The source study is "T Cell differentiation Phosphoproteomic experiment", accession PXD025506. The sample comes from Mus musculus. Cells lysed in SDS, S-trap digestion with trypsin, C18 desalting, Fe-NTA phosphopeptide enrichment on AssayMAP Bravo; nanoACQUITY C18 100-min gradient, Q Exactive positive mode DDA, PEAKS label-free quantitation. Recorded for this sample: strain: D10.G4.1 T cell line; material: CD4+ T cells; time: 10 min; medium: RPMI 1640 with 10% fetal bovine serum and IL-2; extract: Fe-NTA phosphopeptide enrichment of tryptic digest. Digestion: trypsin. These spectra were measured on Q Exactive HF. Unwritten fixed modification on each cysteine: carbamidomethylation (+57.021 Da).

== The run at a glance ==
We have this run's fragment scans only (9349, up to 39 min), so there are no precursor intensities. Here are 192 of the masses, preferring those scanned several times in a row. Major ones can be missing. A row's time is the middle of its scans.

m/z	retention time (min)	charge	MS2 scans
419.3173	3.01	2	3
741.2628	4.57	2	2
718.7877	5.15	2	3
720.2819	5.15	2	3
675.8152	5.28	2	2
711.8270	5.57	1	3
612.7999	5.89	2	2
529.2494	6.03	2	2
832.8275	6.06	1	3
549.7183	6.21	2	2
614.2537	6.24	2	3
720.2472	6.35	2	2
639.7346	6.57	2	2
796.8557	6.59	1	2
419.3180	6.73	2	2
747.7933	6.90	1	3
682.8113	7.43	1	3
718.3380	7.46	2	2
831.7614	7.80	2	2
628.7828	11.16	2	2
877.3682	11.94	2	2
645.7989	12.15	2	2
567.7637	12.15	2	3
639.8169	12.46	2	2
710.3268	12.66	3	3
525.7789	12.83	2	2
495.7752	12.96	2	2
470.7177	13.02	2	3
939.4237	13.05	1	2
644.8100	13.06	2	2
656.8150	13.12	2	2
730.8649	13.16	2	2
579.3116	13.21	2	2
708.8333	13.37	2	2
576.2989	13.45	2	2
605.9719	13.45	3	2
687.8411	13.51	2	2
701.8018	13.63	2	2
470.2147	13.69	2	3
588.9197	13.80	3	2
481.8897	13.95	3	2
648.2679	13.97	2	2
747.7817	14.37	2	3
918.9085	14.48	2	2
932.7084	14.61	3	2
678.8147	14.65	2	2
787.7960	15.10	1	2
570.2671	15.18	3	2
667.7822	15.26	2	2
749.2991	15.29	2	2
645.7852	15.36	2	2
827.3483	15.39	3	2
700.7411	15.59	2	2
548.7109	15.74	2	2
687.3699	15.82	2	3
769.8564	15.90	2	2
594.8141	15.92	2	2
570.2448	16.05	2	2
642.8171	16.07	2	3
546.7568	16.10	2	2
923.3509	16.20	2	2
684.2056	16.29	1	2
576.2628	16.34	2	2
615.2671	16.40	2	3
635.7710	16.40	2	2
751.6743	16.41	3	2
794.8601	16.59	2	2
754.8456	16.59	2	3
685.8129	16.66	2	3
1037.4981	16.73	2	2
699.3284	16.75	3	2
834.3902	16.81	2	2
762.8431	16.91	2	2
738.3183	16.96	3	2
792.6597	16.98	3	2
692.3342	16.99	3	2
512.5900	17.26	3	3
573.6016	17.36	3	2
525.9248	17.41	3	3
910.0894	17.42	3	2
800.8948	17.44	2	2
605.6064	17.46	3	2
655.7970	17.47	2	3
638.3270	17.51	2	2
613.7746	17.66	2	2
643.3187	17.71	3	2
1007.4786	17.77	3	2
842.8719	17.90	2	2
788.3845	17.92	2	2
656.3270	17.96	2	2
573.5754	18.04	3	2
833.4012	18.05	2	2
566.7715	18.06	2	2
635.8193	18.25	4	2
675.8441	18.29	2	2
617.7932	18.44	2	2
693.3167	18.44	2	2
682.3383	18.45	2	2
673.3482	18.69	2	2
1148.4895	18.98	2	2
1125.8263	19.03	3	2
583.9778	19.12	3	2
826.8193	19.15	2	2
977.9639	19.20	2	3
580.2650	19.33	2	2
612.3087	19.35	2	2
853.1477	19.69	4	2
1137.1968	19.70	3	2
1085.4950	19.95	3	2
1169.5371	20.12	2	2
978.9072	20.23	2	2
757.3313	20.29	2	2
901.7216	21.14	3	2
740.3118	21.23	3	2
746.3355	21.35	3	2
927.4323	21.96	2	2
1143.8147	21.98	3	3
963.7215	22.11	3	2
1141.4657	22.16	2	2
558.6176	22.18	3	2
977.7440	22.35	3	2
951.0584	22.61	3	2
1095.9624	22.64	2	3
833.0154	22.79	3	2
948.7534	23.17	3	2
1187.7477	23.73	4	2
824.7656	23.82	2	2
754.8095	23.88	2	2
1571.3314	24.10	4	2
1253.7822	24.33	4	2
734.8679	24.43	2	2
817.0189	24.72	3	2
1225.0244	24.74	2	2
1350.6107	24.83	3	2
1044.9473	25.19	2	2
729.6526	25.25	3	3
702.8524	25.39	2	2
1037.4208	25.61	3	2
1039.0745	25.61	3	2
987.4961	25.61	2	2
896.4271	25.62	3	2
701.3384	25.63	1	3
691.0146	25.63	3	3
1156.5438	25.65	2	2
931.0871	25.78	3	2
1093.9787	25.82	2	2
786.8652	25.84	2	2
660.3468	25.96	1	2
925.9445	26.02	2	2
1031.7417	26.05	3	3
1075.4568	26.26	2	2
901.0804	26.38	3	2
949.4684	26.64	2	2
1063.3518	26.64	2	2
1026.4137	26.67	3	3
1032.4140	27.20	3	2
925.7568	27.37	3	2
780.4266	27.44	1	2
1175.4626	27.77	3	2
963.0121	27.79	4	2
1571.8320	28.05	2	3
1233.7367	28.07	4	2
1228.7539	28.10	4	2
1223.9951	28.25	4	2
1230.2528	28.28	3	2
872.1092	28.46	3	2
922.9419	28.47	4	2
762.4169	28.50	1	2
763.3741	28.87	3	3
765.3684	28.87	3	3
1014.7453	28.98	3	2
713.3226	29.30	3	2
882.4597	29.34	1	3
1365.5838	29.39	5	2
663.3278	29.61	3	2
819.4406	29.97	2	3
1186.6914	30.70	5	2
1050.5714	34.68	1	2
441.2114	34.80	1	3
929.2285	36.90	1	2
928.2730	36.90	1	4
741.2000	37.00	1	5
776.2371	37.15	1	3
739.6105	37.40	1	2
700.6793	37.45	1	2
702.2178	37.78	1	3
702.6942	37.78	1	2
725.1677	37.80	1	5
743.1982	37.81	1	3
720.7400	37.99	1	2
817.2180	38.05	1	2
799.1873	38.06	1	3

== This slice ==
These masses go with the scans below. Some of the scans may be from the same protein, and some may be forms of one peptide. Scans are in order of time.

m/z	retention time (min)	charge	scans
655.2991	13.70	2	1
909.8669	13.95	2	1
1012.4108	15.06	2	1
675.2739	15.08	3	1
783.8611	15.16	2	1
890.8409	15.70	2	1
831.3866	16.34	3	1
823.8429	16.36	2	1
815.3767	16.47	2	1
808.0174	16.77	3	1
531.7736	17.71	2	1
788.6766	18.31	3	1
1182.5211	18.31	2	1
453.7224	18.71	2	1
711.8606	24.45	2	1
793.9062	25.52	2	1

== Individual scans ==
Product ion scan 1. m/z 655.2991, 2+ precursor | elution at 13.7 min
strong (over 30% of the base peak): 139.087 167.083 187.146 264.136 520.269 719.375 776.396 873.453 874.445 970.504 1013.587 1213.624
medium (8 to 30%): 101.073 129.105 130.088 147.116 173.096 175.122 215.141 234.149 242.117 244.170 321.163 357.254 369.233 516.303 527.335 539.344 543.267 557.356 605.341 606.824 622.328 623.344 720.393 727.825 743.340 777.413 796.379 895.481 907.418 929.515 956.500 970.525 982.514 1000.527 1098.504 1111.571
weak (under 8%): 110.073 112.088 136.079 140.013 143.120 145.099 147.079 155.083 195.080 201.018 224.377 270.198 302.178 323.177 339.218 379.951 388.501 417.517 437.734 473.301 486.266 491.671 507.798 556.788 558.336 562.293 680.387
Fragment annotation:
m/z 101.073: imm. Q
m/z 129.105: y(1)-H2O+
m/z 130.088: y(1)-NH3+
m/z 136.079: imm. Y
m/z 145.099: a(2)+
m/z 147.116: y(1)+
m/z 155.083: b(2)-H2O+
m/z 173.096: b(2)+
m/z 234.149: y(2)+
m/z 242.117: b(3)-H3PO4+
m/z 520.269: y(10)-H3PO4++
m/z 622.328: y(5)+
m/z 719.375: y(6)+
m/z 776.396: y(7)+
m/z 873.453: y(8)+
m/z 970.504: y(9)+
Peptide call: TAS[+79.9663]PPGPPQYSK, probability 0.99
Protein: Atrophin-1 (Atn1, O35126)

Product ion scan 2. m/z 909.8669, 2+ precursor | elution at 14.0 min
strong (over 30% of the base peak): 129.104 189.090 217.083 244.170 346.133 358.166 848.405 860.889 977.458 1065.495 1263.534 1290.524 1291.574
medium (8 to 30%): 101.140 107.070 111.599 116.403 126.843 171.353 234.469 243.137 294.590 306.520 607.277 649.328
Fragment annotation:
m/z 189.090: a(2)+
m/z 217.083: b(2)+
m/z 244.170: y(2)+
m/z 848.405: y(8)+
m/z 860.889: p-H3PO4++
m/z 977.458: y(9)+
Peptide call: SEEIS[+79.9663]ESESEETSAPK, probability 0.85
Protein: Atrophin-1 (Atn1, O35126)

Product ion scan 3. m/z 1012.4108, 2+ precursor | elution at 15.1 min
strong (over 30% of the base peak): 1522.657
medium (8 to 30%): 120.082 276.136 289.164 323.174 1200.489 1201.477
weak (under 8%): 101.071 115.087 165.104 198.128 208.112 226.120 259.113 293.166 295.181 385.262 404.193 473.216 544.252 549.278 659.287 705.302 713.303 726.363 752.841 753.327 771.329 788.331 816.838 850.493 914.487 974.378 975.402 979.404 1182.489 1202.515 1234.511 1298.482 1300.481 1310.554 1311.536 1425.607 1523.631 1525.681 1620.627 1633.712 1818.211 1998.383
Fragment annotation:
m/z 101.071: imm. Q
m/z 120.082: imm. F
m/z 226.120: internal-QP
m/z 276.136: b(2)+
m/z 289.164: y(3)+
m/z 323.174: internal-QPP
m/z 404.193: b(3)+
m/z 473.216: y(5)-H3PO4+
m/z 544.252: y(6)-H3PO4+
m/z 713.303: y(14)-H3PO4++
m/z 726.363: b(6)+
m/z 1200.489: y(12)-H3PO4+
m/z 1425.607: y(14)-H3PO4+
m/z 1522.657: b(14)-H3PO4+
m/z 1620.627: b(14)+
Peptide call: FQQPPQPEGEEDAS[+79.9663]DGGR, probability 0.99
Protein: RNA cytosine C(5)-methyltransferase NSUN2 (Nsun2, Q1HFZ0)

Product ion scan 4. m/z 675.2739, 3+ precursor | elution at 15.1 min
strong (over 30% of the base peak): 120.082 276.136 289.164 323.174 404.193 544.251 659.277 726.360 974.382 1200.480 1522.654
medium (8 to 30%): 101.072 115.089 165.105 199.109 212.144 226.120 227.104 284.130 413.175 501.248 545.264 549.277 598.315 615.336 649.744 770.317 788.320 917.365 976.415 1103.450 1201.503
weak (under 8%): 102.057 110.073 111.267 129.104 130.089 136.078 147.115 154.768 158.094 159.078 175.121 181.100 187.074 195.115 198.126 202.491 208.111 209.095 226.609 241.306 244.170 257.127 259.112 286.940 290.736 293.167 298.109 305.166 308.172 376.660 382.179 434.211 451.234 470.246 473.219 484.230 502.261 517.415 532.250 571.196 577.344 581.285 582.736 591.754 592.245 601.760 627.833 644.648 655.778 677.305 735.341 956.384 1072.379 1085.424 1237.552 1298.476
The same neutral mass as scan 3, at another charge and at about the same time. Recurring here: that scan's b(2)+, b(3)+, b(6)+ and y(3)+.
Fragment annotation:
m/z 101.072: imm. Q
m/z 102.057: imm. E
m/z 120.082: imm. F
m/z 158.094: y(1)-NH3+
m/z 159.078: internal-EG-CO
m/z 175.121: y(1)+
m/z 187.074: internal-EG
m/z 195.115: internal-PP
m/z 198.126: internal-QP-CO
m/z 199.109: internal-PE-CO
m/z 209.095: internal-PE-H2O
m/z 226.120: internal-QP
m/z 227.104: internal-PE
m/z 257.127: internal-QQ
m/z 259.112: b(2)-NH3+
m/z 276.136: b(2)+
m/z 289.164: y(3)+
m/z 323.174: internal-QPP
m/z 404.193: b(3)+
m/z 451.234: internal-QQPP
m/z 473.219: y(5)-H3PO4+
m/z 484.230: b(4)-NH3+
m/z 501.248: b(4)+
m/z 544.251: y(6)-H3PO4+
m/z 571.196: y(5)+
m/z 581.285: b(5)-NH3+
m/z 649.744: y(12)++
m/z 659.277: y(7)-H3PO4+
m/z 726.360: b(6)+
m/z 788.320: y(8)-H3PO4+
m/z 917.365: y(9)-H3PO4+
m/z 974.382: y(10)-H3PO4+
m/z 1072.379: y(10)+
m/z 1103.450: y(11)-H3PO4+
m/z 1200.480: y(12)-H3PO4+
m/z 1298.476: y(12)+
m/z 1522.654: b(14)-H3PO4+
Peptide call: FQQPPQPEGEEDAS[+79.9663]DGGR, probability 0.99
Protein: RNA cytosine C(5)-methyltransferase NSUN2 (Nsun2, Q1HFZ0)

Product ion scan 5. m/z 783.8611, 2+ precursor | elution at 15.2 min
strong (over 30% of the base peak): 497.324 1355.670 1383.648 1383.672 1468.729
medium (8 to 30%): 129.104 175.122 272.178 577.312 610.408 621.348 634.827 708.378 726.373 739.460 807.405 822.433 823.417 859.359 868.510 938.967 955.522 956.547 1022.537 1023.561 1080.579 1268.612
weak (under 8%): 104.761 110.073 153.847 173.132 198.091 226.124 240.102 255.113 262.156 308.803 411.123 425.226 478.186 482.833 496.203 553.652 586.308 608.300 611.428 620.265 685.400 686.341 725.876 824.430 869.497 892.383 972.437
Fragment annotation:
m/z 173.132: a(2)+
m/z 175.122: y(1)+
m/z 272.178: y(2)+
m/z 497.324: y(4)+
m/z 577.312: y(10)-H3PO4++
m/z 610.408: y(5)+
m/z 634.827: y(11)-H3PO4++
m/z 739.460: y(6)+
m/z 868.510: y(7)+
m/z 955.522: y(8)+
m/z 972.437: b(9)-H3PO4+
m/z 1268.612: y(11)-H3PO4+
m/z 1355.670: y(12)-H3PO4+
Peptide call: ISDS[+79.9663]ESEELPKPR, probability 0.60; else IS[+79.9663]DSESEELPKPR, probability 0.35
Protein: Protein IWS1 homolog (Iws1, Q8C1D8)

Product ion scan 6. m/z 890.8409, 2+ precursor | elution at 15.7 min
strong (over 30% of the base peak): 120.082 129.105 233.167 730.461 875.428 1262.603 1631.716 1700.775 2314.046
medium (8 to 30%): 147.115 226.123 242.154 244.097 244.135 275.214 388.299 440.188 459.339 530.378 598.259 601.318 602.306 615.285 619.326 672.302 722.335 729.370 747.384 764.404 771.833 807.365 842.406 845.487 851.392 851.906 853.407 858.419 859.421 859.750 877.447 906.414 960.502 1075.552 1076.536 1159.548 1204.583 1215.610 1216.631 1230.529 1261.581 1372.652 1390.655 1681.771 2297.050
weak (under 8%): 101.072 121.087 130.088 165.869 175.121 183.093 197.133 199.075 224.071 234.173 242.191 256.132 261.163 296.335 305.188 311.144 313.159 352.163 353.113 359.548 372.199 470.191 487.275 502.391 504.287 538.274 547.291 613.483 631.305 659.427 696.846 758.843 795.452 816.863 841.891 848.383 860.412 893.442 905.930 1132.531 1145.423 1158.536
Fragment annotation:
m/z 129.105: y(1)-H2O+
m/z 130.088: y(1)-NH3+
m/z 147.115: y(1)+
m/z 242.154: b(3)+
m/z 305.188: y(3)+
m/z 547.291: y(6)+
m/z 848.383: y(9)+
Peptide call: AAVLS[+79.9663]DS[+79.9663]EDDAGNASAK, probability 0.90
Protein: Protein IWS1 homolog (Iws1, Q8C1D8)

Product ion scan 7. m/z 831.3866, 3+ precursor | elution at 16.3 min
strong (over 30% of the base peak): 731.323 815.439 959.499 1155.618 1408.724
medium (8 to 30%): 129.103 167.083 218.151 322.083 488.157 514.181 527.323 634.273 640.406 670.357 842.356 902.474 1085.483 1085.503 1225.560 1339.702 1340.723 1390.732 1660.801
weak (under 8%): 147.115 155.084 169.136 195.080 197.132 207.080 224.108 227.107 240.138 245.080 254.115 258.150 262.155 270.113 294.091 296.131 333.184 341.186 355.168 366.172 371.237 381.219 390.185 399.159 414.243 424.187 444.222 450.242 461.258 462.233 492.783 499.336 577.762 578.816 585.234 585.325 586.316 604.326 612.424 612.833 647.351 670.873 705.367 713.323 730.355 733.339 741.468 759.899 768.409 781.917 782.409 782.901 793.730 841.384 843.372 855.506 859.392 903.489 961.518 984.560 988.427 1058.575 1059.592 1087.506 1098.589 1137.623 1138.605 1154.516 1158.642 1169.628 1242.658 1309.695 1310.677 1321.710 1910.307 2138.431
Fragment annotation:
m/z 129.103: y(1)-H2O+
m/z 147.115: y(1)+
m/z 218.151: y(2)+
m/z 240.138: b(2)-H2O+
m/z 258.150: b(2)+
m/z 270.113: internal-PGD
m/z 333.184: y(3)+
m/z 366.172: y(7)++
m/z 371.237: b(7)++
m/z 414.243: b(4)+
m/z 492.783: b(9)++
m/z 514.181: internal-PGDED
m/z 527.323: b(5)+
m/z 577.762: y(11)-H3PO4++
m/z 585.325: b(11)++
m/z 634.273: y(6)+
m/z 640.406: b(6)+
m/z 713.323: y(7)-H2O+
m/z 731.323: y(7)+
m/z 741.468: b(7)+
m/z 768.409: b(15)-H3PO4++
m/z 841.384: y(8)-H2O+
m/z 842.356: y(8)-NH3+
m/z 855.506: b(8)+
m/z 859.392: y(8)+
m/z 984.560: b(9)+
m/z 988.427: y(9)+
m/z 1085.483: y(10)+
m/z 1098.589: b(10)+
m/z 1154.516: y(11)-H3PO4+
m/z 1169.628: b(11)+
m/z 1225.560: y(12)-H3PO4+
m/z 1309.695: b(13)-H3PO4+
Peptide call: KEGVILTNENAAS[+79.9663]PEQPGDEDAK, probability 0.90
Protein: RNA cytosine C(5)-methyltransferase NSUN2 (Nsun2, Q1HFZ0)

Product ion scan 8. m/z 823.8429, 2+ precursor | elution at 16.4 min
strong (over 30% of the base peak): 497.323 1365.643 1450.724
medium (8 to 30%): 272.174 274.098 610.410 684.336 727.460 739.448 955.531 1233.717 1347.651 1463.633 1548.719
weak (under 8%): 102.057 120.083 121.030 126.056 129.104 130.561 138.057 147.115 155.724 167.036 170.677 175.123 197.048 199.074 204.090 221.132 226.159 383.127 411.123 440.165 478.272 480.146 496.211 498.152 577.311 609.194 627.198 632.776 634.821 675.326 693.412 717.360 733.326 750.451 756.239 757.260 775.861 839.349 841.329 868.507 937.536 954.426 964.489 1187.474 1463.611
Fragment annotation:
m/z 102.057: imm. E
m/z 175.123: y(1)+
m/z 272.174: y(2)+
m/z 478.272: y(8)++
m/z 497.323: y(4)+
m/z 610.410: y(5)+
m/z 634.821: y(11)-H3PO4++
m/z 739.448: y(6)+
m/z 868.507: y(7)+
m/z 955.531: y(8)+
Peptide call: IS[+79.9663]DS[+79.9663]ESEELPKPR, probability 0.99
Protein: Protein IWS1 homolog (Iws1, Q8C1D8)

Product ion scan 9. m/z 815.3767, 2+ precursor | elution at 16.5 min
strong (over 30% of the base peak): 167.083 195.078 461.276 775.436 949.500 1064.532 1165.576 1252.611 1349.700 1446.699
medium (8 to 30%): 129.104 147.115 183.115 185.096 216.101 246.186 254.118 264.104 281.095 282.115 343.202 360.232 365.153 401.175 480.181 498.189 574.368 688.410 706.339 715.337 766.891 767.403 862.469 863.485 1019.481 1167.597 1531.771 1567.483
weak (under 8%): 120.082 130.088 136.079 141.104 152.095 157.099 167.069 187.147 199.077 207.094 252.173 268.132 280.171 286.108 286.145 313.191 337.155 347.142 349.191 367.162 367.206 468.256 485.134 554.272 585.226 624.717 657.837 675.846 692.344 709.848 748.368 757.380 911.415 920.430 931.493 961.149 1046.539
Fragment annotation:
m/z 129.104: y(1)-H2O+
m/z 130.088: y(1)-NH3+
m/z 147.115: y(1)+
m/z 157.099: internal-PS-CO
m/z 167.083: internal-PS-H2O
m/z 183.115: b(2)-H3PO4+
m/z 185.096: internal-PS
m/z 216.101: internal-TN
m/z 246.186: y(2)+
m/z 280.171: b(3)-H3PO4+
m/z 281.095: b(2)+
m/z 343.202: y(3)-NH3+
m/z 360.232: y(3)+
m/z 367.206: b(4)-H3PO4+
m/z 461.276: y(4)+
m/z 574.368: y(5)+
m/z 688.410: y(6)+
m/z 709.848: y(14)-H3PO4++
m/z 775.436: y(7)+
m/z 862.469: y(8)+
m/z 931.493: y(9)-H2O+
m/z 949.500: y(9)+
m/z 1064.532: y(10)+
m/z 1165.576: y(11)+
m/z 1252.611: y(12)+
Peptide call: LS[+79.9663]PSTDSSSNLTNVK, probability 0.99
Protein: KAT8 regulatory NSL complex subunit 1 (Kansl1, Q80TG1)

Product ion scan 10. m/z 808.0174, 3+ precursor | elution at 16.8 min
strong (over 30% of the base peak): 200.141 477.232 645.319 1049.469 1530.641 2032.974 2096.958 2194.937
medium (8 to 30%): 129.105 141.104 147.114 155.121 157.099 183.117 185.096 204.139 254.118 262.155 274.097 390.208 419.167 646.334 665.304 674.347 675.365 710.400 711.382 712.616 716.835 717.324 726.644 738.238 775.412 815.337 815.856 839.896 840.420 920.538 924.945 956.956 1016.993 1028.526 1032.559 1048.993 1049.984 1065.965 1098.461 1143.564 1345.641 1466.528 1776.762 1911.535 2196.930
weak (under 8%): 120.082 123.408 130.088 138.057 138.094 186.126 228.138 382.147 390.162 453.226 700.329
Fragment annotation:
m/z 120.082: imm. F
m/z 129.105: y(1)-H2O+
m/z 130.088: y(1)-NH3+
m/z 147.114: y(1)+
m/z 186.126: y(2)-H2O+
m/z 200.141: a(2)+
m/z 204.139: y(2)+
m/z 228.138: b(2)+
m/z 382.147: internal-SM[+15.9949]F
m/z 390.208: y(4)+
m/z 477.232: y(5)+
m/z 645.319: y(7)+
m/z 665.304: internal-PSSM[+15.9949]FV
m/z 716.835: y(15)-H3PO4++
m/z 815.337: y(16)++
m/z 839.896: y(17)-H3PO4++
m/z 1028.526: y(11)-H3PO4+
m/z 1048.993: y(21)-H3PO4++
m/z 1049.469: b(10)-NH3+
m/z 1143.564: y(12)-H3PO4+
m/z 1530.641: y(15)+
m/z 1776.762: y(17)+
m/z 2096.958: y(21)-H3PO4+
m/z 2194.937: y(21)+
Peptide call: NLPSSM[+15.9949]FVSSDDASRS[+79.9663]PASGEGK, probability 0.70; else NLPSSM[+15.9949]FVSSDDAS[+79.9663]RSPASGEGK, probability 0.15
Protein: Lariat debranching enzyme (Dbr1, Q923B1)

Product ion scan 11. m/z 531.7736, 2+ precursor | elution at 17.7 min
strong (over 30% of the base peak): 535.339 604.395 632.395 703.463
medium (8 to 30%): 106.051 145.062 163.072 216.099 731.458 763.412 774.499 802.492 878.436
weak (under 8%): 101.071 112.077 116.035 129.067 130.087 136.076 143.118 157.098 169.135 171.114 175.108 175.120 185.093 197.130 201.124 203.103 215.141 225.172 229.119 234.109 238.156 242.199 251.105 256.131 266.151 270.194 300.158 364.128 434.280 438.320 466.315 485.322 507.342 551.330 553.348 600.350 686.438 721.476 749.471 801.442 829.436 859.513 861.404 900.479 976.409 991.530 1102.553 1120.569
Fragment annotation:
m/z 106.051: y(1)+
m/z 145.062: y(2)-H2O+
m/z 163.072: y(2)+
m/z 216.099: y(3)-H2O+
m/z 234.109: y(3)+
m/z 242.199: a(2)+
m/z 270.194: b(2)+
m/z 364.128: internal-PVS[+79.9663]
m/z 438.320: a(4)+
m/z 466.315: b(4)+
m/z 535.339: b(5)-H3PO4+
m/z 632.395: b(6)-H3PO4+
m/z 731.458: b(7)-H3PO4+
m/z 801.442: a(7)+
m/z 802.492: b(8)-H3PO4+
m/z 829.436: b(7)+
m/z 859.513: b(9)-H3PO4+
m/z 900.479: b(8)+
Peptide call: RLPVS[+79.9663]PVAGS, probability 0.99
Protein: U3 small nucleolar RNA-interacting protein 2 (Rrp9, Q91WM3)

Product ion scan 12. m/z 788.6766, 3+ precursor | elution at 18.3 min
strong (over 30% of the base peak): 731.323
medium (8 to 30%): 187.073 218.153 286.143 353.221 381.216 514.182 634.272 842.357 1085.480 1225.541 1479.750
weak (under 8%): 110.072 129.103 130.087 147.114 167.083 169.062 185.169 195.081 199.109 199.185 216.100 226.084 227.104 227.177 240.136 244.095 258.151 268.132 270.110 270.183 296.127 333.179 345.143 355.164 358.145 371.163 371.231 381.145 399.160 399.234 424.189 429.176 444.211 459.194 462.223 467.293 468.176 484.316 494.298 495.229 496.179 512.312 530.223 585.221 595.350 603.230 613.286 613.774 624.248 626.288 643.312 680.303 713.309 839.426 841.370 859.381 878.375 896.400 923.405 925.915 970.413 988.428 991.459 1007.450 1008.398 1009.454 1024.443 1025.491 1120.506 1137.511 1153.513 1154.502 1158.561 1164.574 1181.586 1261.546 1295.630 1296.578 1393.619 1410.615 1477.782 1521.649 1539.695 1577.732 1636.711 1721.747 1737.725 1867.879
Relative to scan 7, the neutral mass is about 128.13 Da lighter. Shared peaks include that scan's y(1)+, y(2)+, y(3)+, y(6)+, y(7)+, y(8)+, y(9)+ and y(10)+.
Fragment annotation:
m/z 129.103: y(1)-H2O+
m/z 130.087: y(1)-NH3+
m/z 147.114: y(1)+
m/z 169.062: b(2)-H2O+
m/z 187.073: b(2)+
m/z 199.109: internal-PE-CO
m/z 216.100: internal-TN
m/z 218.153: y(2)+
m/z 226.084: internal-NE-H2O
m/z 227.104: internal-PE
m/z 227.177: internal-IL
m/z 244.095: internal-NE
m/z 268.132: b(3)-H2O+
m/z 270.110: internal-PGD
m/z 270.183: internal-GVI
m/z 286.143: b(3)+
m/z 333.179: y(3)+
m/z 345.143: internal-TNE
m/z 355.164: internal-PEQ
m/z 381.216: b(4)-H2O+
m/z 429.176: internal-NENA
m/z 444.211: y(4)-H2O+
m/z 462.223: y(4)+
m/z 484.316: a(5)+
m/z 494.298: b(5)-H2O+
m/z 512.312: b(5)+
m/z 514.182: internal-PGDED
m/z 585.221: internal-PGDEDA
m/z 595.350: b(6)-H2O+
m/z 634.272: y(6)+
m/z 713.309: y(7)-H2O+
m/z 731.323: y(7)+
m/z 839.426: b(8)-NH3+
m/z 841.370: y(8)-H2O+
m/z 842.357: y(8)-NH3+
m/z 859.381: y(8)+
m/z 970.413: y(9)-H2O+
m/z 988.428: y(9)+
m/z 1085.480: y(10)+
m/z 1154.502: y(11)-H3PO4+
m/z 1181.586: b(12)-H3PO4+
m/z 1225.541: y(12)-H3PO4+
m/z 1261.546: b(12)-H2O+
m/z 1296.578: y(13)-H3PO4+
m/z 1410.615: y(14)-H3PO4+
Peptide call: EGVILTNENAAS[+79.9663]PEQPGDEDAK, probability 0.90
Protein: RNA cytosine C(5)-methyltransferase NSUN2 (Nsun2, Q1HFZ0)

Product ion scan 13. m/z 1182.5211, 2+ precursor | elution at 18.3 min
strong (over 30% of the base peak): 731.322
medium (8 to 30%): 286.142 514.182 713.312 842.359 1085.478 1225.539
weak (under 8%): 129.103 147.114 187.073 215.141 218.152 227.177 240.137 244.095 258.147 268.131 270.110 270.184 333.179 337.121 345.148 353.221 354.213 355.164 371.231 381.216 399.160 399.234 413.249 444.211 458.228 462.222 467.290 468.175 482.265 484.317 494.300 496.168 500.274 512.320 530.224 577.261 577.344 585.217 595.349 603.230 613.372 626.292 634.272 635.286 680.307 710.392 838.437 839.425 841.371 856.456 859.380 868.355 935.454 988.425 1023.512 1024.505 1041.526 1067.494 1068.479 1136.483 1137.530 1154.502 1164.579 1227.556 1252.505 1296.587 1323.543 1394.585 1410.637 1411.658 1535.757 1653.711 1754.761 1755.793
The same neutral mass as scan 12, in a different charge state and at about the same time. Recurring here: that scan's y(2)+, y(3)+, y(4)+, y(6)+, y(7)+, y(8)+, y(9)+ and y(10)+.
Fragment annotation:
m/z 129.103: y(1)-H2O+
m/z 147.114: y(1)+
m/z 187.073: b(2)+
m/z 215.141: internal-LT
m/z 218.152: y(2)+
m/z 227.177: internal-IL
m/z 244.095: internal-NE
m/z 258.147: a(3)+
m/z 268.131: b(3)-H2O+
m/z 270.110: internal-PGD
m/z 270.184: internal-GVI
m/z 286.142: b(3)+
m/z 333.179: y(3)+
m/z 355.164: internal-PEQ
m/z 381.216: b(4)-H2O+
m/z 444.211: y(4)-H2O+
m/z 458.228: internal-LTNE
m/z 462.222: y(4)+
m/z 494.300: b(5)-H2O+
m/z 514.182: internal-PGDED
m/z 585.217: internal-PGDEDA
m/z 595.349: b(6)-H2O+
m/z 634.272: y(6)+
m/z 713.312: y(7)-H2O+
m/z 731.322: y(7)+
m/z 838.437: b(8)-H2O+
m/z 839.425: b(8)-NH3+
m/z 841.371: y(8)-H2O+
m/z 842.359: y(8)-NH3+
m/z 856.456: b(8)+
m/z 859.380: y(8)+
m/z 988.425: y(9)+
m/z 1023.512: b(10)-H2O+
m/z 1024.505: b(10)-NH3+
m/z 1041.526: b(10)+
m/z 1085.478: y(10)+
m/z 1154.502: y(11)-H3PO4+
m/z 1225.539: y(12)-H3PO4+
m/z 1296.587: y(13)-H3PO4+
m/z 1410.637: y(14)-H3PO4+
m/z 1535.757: b(15)-H3PO4+
m/z 1653.711: y(16)-H3PO4+
m/z 1754.761: y(17)-H3PO4+
Peptide call: EGVILTNENAAS[+79.9663]PEQPGDEDAK, probability 0.99
Protein: RNA cytosine C(5)-methyltransferase NSUN2 (Nsun2, Q1HFZ0)

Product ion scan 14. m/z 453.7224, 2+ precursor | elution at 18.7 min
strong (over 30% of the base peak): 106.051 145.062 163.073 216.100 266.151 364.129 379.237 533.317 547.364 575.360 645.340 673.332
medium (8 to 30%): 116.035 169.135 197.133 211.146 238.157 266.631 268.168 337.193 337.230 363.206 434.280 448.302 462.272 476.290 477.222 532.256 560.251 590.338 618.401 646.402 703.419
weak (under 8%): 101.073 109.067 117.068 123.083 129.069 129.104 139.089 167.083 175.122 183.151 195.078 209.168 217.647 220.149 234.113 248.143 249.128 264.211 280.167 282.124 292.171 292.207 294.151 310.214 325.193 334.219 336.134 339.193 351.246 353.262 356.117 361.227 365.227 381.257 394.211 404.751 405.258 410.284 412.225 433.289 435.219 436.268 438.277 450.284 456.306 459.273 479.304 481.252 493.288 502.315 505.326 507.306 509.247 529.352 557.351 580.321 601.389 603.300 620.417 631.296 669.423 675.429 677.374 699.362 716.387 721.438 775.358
Compared with scan 11, this peptide measures about 156.10 Da lighter. Shared peaks include that scan's y(1)+, y(2)+ and y(3)+. Moved by the same mass: scan 11's b(4)+ to 310.214 (b(3)+ here), b(7)+ to 673.332 (b(6)+ here).
Fragment annotation:
m/z 106.051: y(1)+
m/z 145.062: y(2)-H2O+
m/z 163.073: y(2)+
m/z 183.151: a(2)+
m/z 211.146: b(2)+
m/z 216.100: y(3)-H2O+
m/z 234.113: y(3)+
m/z 268.168: internal-PVA
m/z 292.207: b(3)-H2O+
m/z 310.214: b(3)+
m/z 364.129: internal-PVS[+79.9663]
m/z 379.237: b(4)-H3PO4+
m/z 412.225: y(5)-H2O+
m/z 476.290: b(5)-H3PO4+
m/z 477.222: b(4)+
m/z 560.251: internal-PVS[+79.9663]PV
m/z 575.360: b(6)-H3PO4+
m/z 645.340: a(6)+
m/z 646.402: b(7)-H3PO4+
m/z 673.332: b(6)+
m/z 703.419: b(8)-H3PO4+
m/z 775.358: y(8)-H2O+
Peptide call: LPVS[+79.9663]PVAGS, probability 0.99
Protein: U3 small nucleolar RNA-interacting protein 2 (Rrp9, Q91WM3)

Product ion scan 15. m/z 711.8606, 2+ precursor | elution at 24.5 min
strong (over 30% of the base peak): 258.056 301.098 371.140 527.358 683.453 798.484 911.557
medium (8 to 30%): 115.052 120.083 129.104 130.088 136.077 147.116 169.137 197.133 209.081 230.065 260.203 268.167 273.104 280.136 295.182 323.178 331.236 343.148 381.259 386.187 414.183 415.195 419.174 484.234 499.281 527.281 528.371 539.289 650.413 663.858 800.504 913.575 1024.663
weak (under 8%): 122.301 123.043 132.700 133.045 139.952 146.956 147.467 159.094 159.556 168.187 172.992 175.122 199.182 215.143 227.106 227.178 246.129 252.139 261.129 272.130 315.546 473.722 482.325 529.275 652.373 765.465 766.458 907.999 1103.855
Fragment annotation:
m/z 129.104: y(1)-H2O+
m/z 130.088: y(1)-NH3+
m/z 133.045: imm. C(cam)
m/z 147.116: y(1)+
m/z 199.182: internal-LL-CO
m/z 227.178: internal-LL
m/z 260.203: y(2)+
m/z 268.167: internal-PVA
m/z 301.098: b(3)-H3PO4+
m/z 331.236: y(3)+
m/z 414.183: b(4)-H3PO4+
m/z 527.358: y(5)+
m/z 683.453: y(7)+
m/z 798.484: y(8)+
m/z 911.557: y(9)+
m/z 1024.663: y(10)+
Peptide call: AS[+79.9663]CLLDGVPVALK, probability 0.99
Protein: Serine/threonine-protein kinase Nek7 (Nek7, Q9ES74)

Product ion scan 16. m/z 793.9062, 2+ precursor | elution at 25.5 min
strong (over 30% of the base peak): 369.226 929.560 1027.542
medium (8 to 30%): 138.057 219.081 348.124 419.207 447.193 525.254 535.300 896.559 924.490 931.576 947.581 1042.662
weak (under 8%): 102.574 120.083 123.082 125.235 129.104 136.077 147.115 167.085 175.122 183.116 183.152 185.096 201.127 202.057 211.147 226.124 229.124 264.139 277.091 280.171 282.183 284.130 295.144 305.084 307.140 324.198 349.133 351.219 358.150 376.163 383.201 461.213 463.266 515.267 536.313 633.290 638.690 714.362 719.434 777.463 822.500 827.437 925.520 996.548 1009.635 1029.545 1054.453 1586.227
Fragment annotation:
m/z 175.122: y(1)+
m/z 183.152: internal-LP-CO
m/z 211.147: internal-LP
m/z 219.081: b(2)+
m/z 282.183: internal-PLA
m/z 348.124: b(3)+
m/z 351.219: y(3)-H2O+
m/z 369.226: y(3)+
m/z 447.193: b(4)+
m/z 535.300: y(5)-H3PO4+
m/z 929.560: y(9)-H3PO4+
m/z 1027.542: y(9)+
Peptide call: AM[+15.9949]EVLPLALPS[+79.9663]PPR, probability 0.90
Protein: ATPase family, AAA domain containing 2B (Atad2b, E9Q166)

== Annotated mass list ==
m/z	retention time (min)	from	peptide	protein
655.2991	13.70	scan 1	TAS[+79.9663]PPGPPQYSK	Atn1
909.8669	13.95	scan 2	SEEIS[+79.9663]ESESEETSAPK	Atn1
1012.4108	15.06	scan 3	FQQPPQPEGEEDAS[+79.9663]DGGR	Nsun2
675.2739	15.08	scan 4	FQQPPQPEGEEDAS[+79.9663]DGGR	Nsun2
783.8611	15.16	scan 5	ISDS[+79.9663]ESEELPKPR (site uncertain)	Iws1
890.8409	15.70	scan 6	AAVLS[+79.9663]DS[+79.9663]EDDAGNASAK	Iws1
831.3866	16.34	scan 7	KEGVILTNENAAS[+79.9663]PEQPGDEDAK	Nsun2
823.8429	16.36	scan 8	IS[+79.9663]DS[+79.9663]ESEELPKPR	Iws1
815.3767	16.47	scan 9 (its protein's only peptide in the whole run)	LS[+79.9663]PSTDSSSNLTNVK	Kansl1 (rests on one peptide)
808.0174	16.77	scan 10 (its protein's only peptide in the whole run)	NLPSSM[+15.9949]FVSSDDASRS[+79.9663]PASGEGK (site uncertain)	Dbr1 (rests on one peptide)
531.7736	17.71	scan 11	RLPVS[+79.9663]PVAGS	Rrp9
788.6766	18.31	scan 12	EGVILTNENAAS[+79.9663]PEQPGDEDAK	Nsun2
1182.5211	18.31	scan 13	EGVILTNENAAS[+79.9663]PEQPGDEDAK	Nsun2
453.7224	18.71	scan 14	LPVS[+79.9663]PVAGS	Rrp9
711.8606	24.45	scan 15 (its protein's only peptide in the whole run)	AS[+79.9663]CLLDGVPVALK	Nek7 (rests on one peptide)
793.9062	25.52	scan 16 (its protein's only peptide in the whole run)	AM[+15.9949]EVLPLALPS[+79.9663]PPR	Atad2b (rests on one peptide)

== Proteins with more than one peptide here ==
- Scans 1 and 2: 2 peptides of Atrophin-1 (Atn1, O35126). These scans cover residues 73-88 and 615-626 of its 1175 residues.
- Scans 3, 4, 7, 12 and 13: 3 peptides of RNA cytosine C(5)-methyltransferase NSUN2 (Nsun2, Q1HFZ0). These scans cover residues 10-27 and 711-733 of its 757 residues.
- Scans 5, 6 and 8: 2 peptides of Protein IWS1 homolog (Iws1, Q8C1D8). These scans cover residues 182-194 and 339-355 of its 766 residues.
- Scans 11 and 14: 2 peptides of U3 small nucleolar RNA-interacting protein 2 (Rrp9, Q91WM3). These scans cover residues 466-475 of its 475 residues.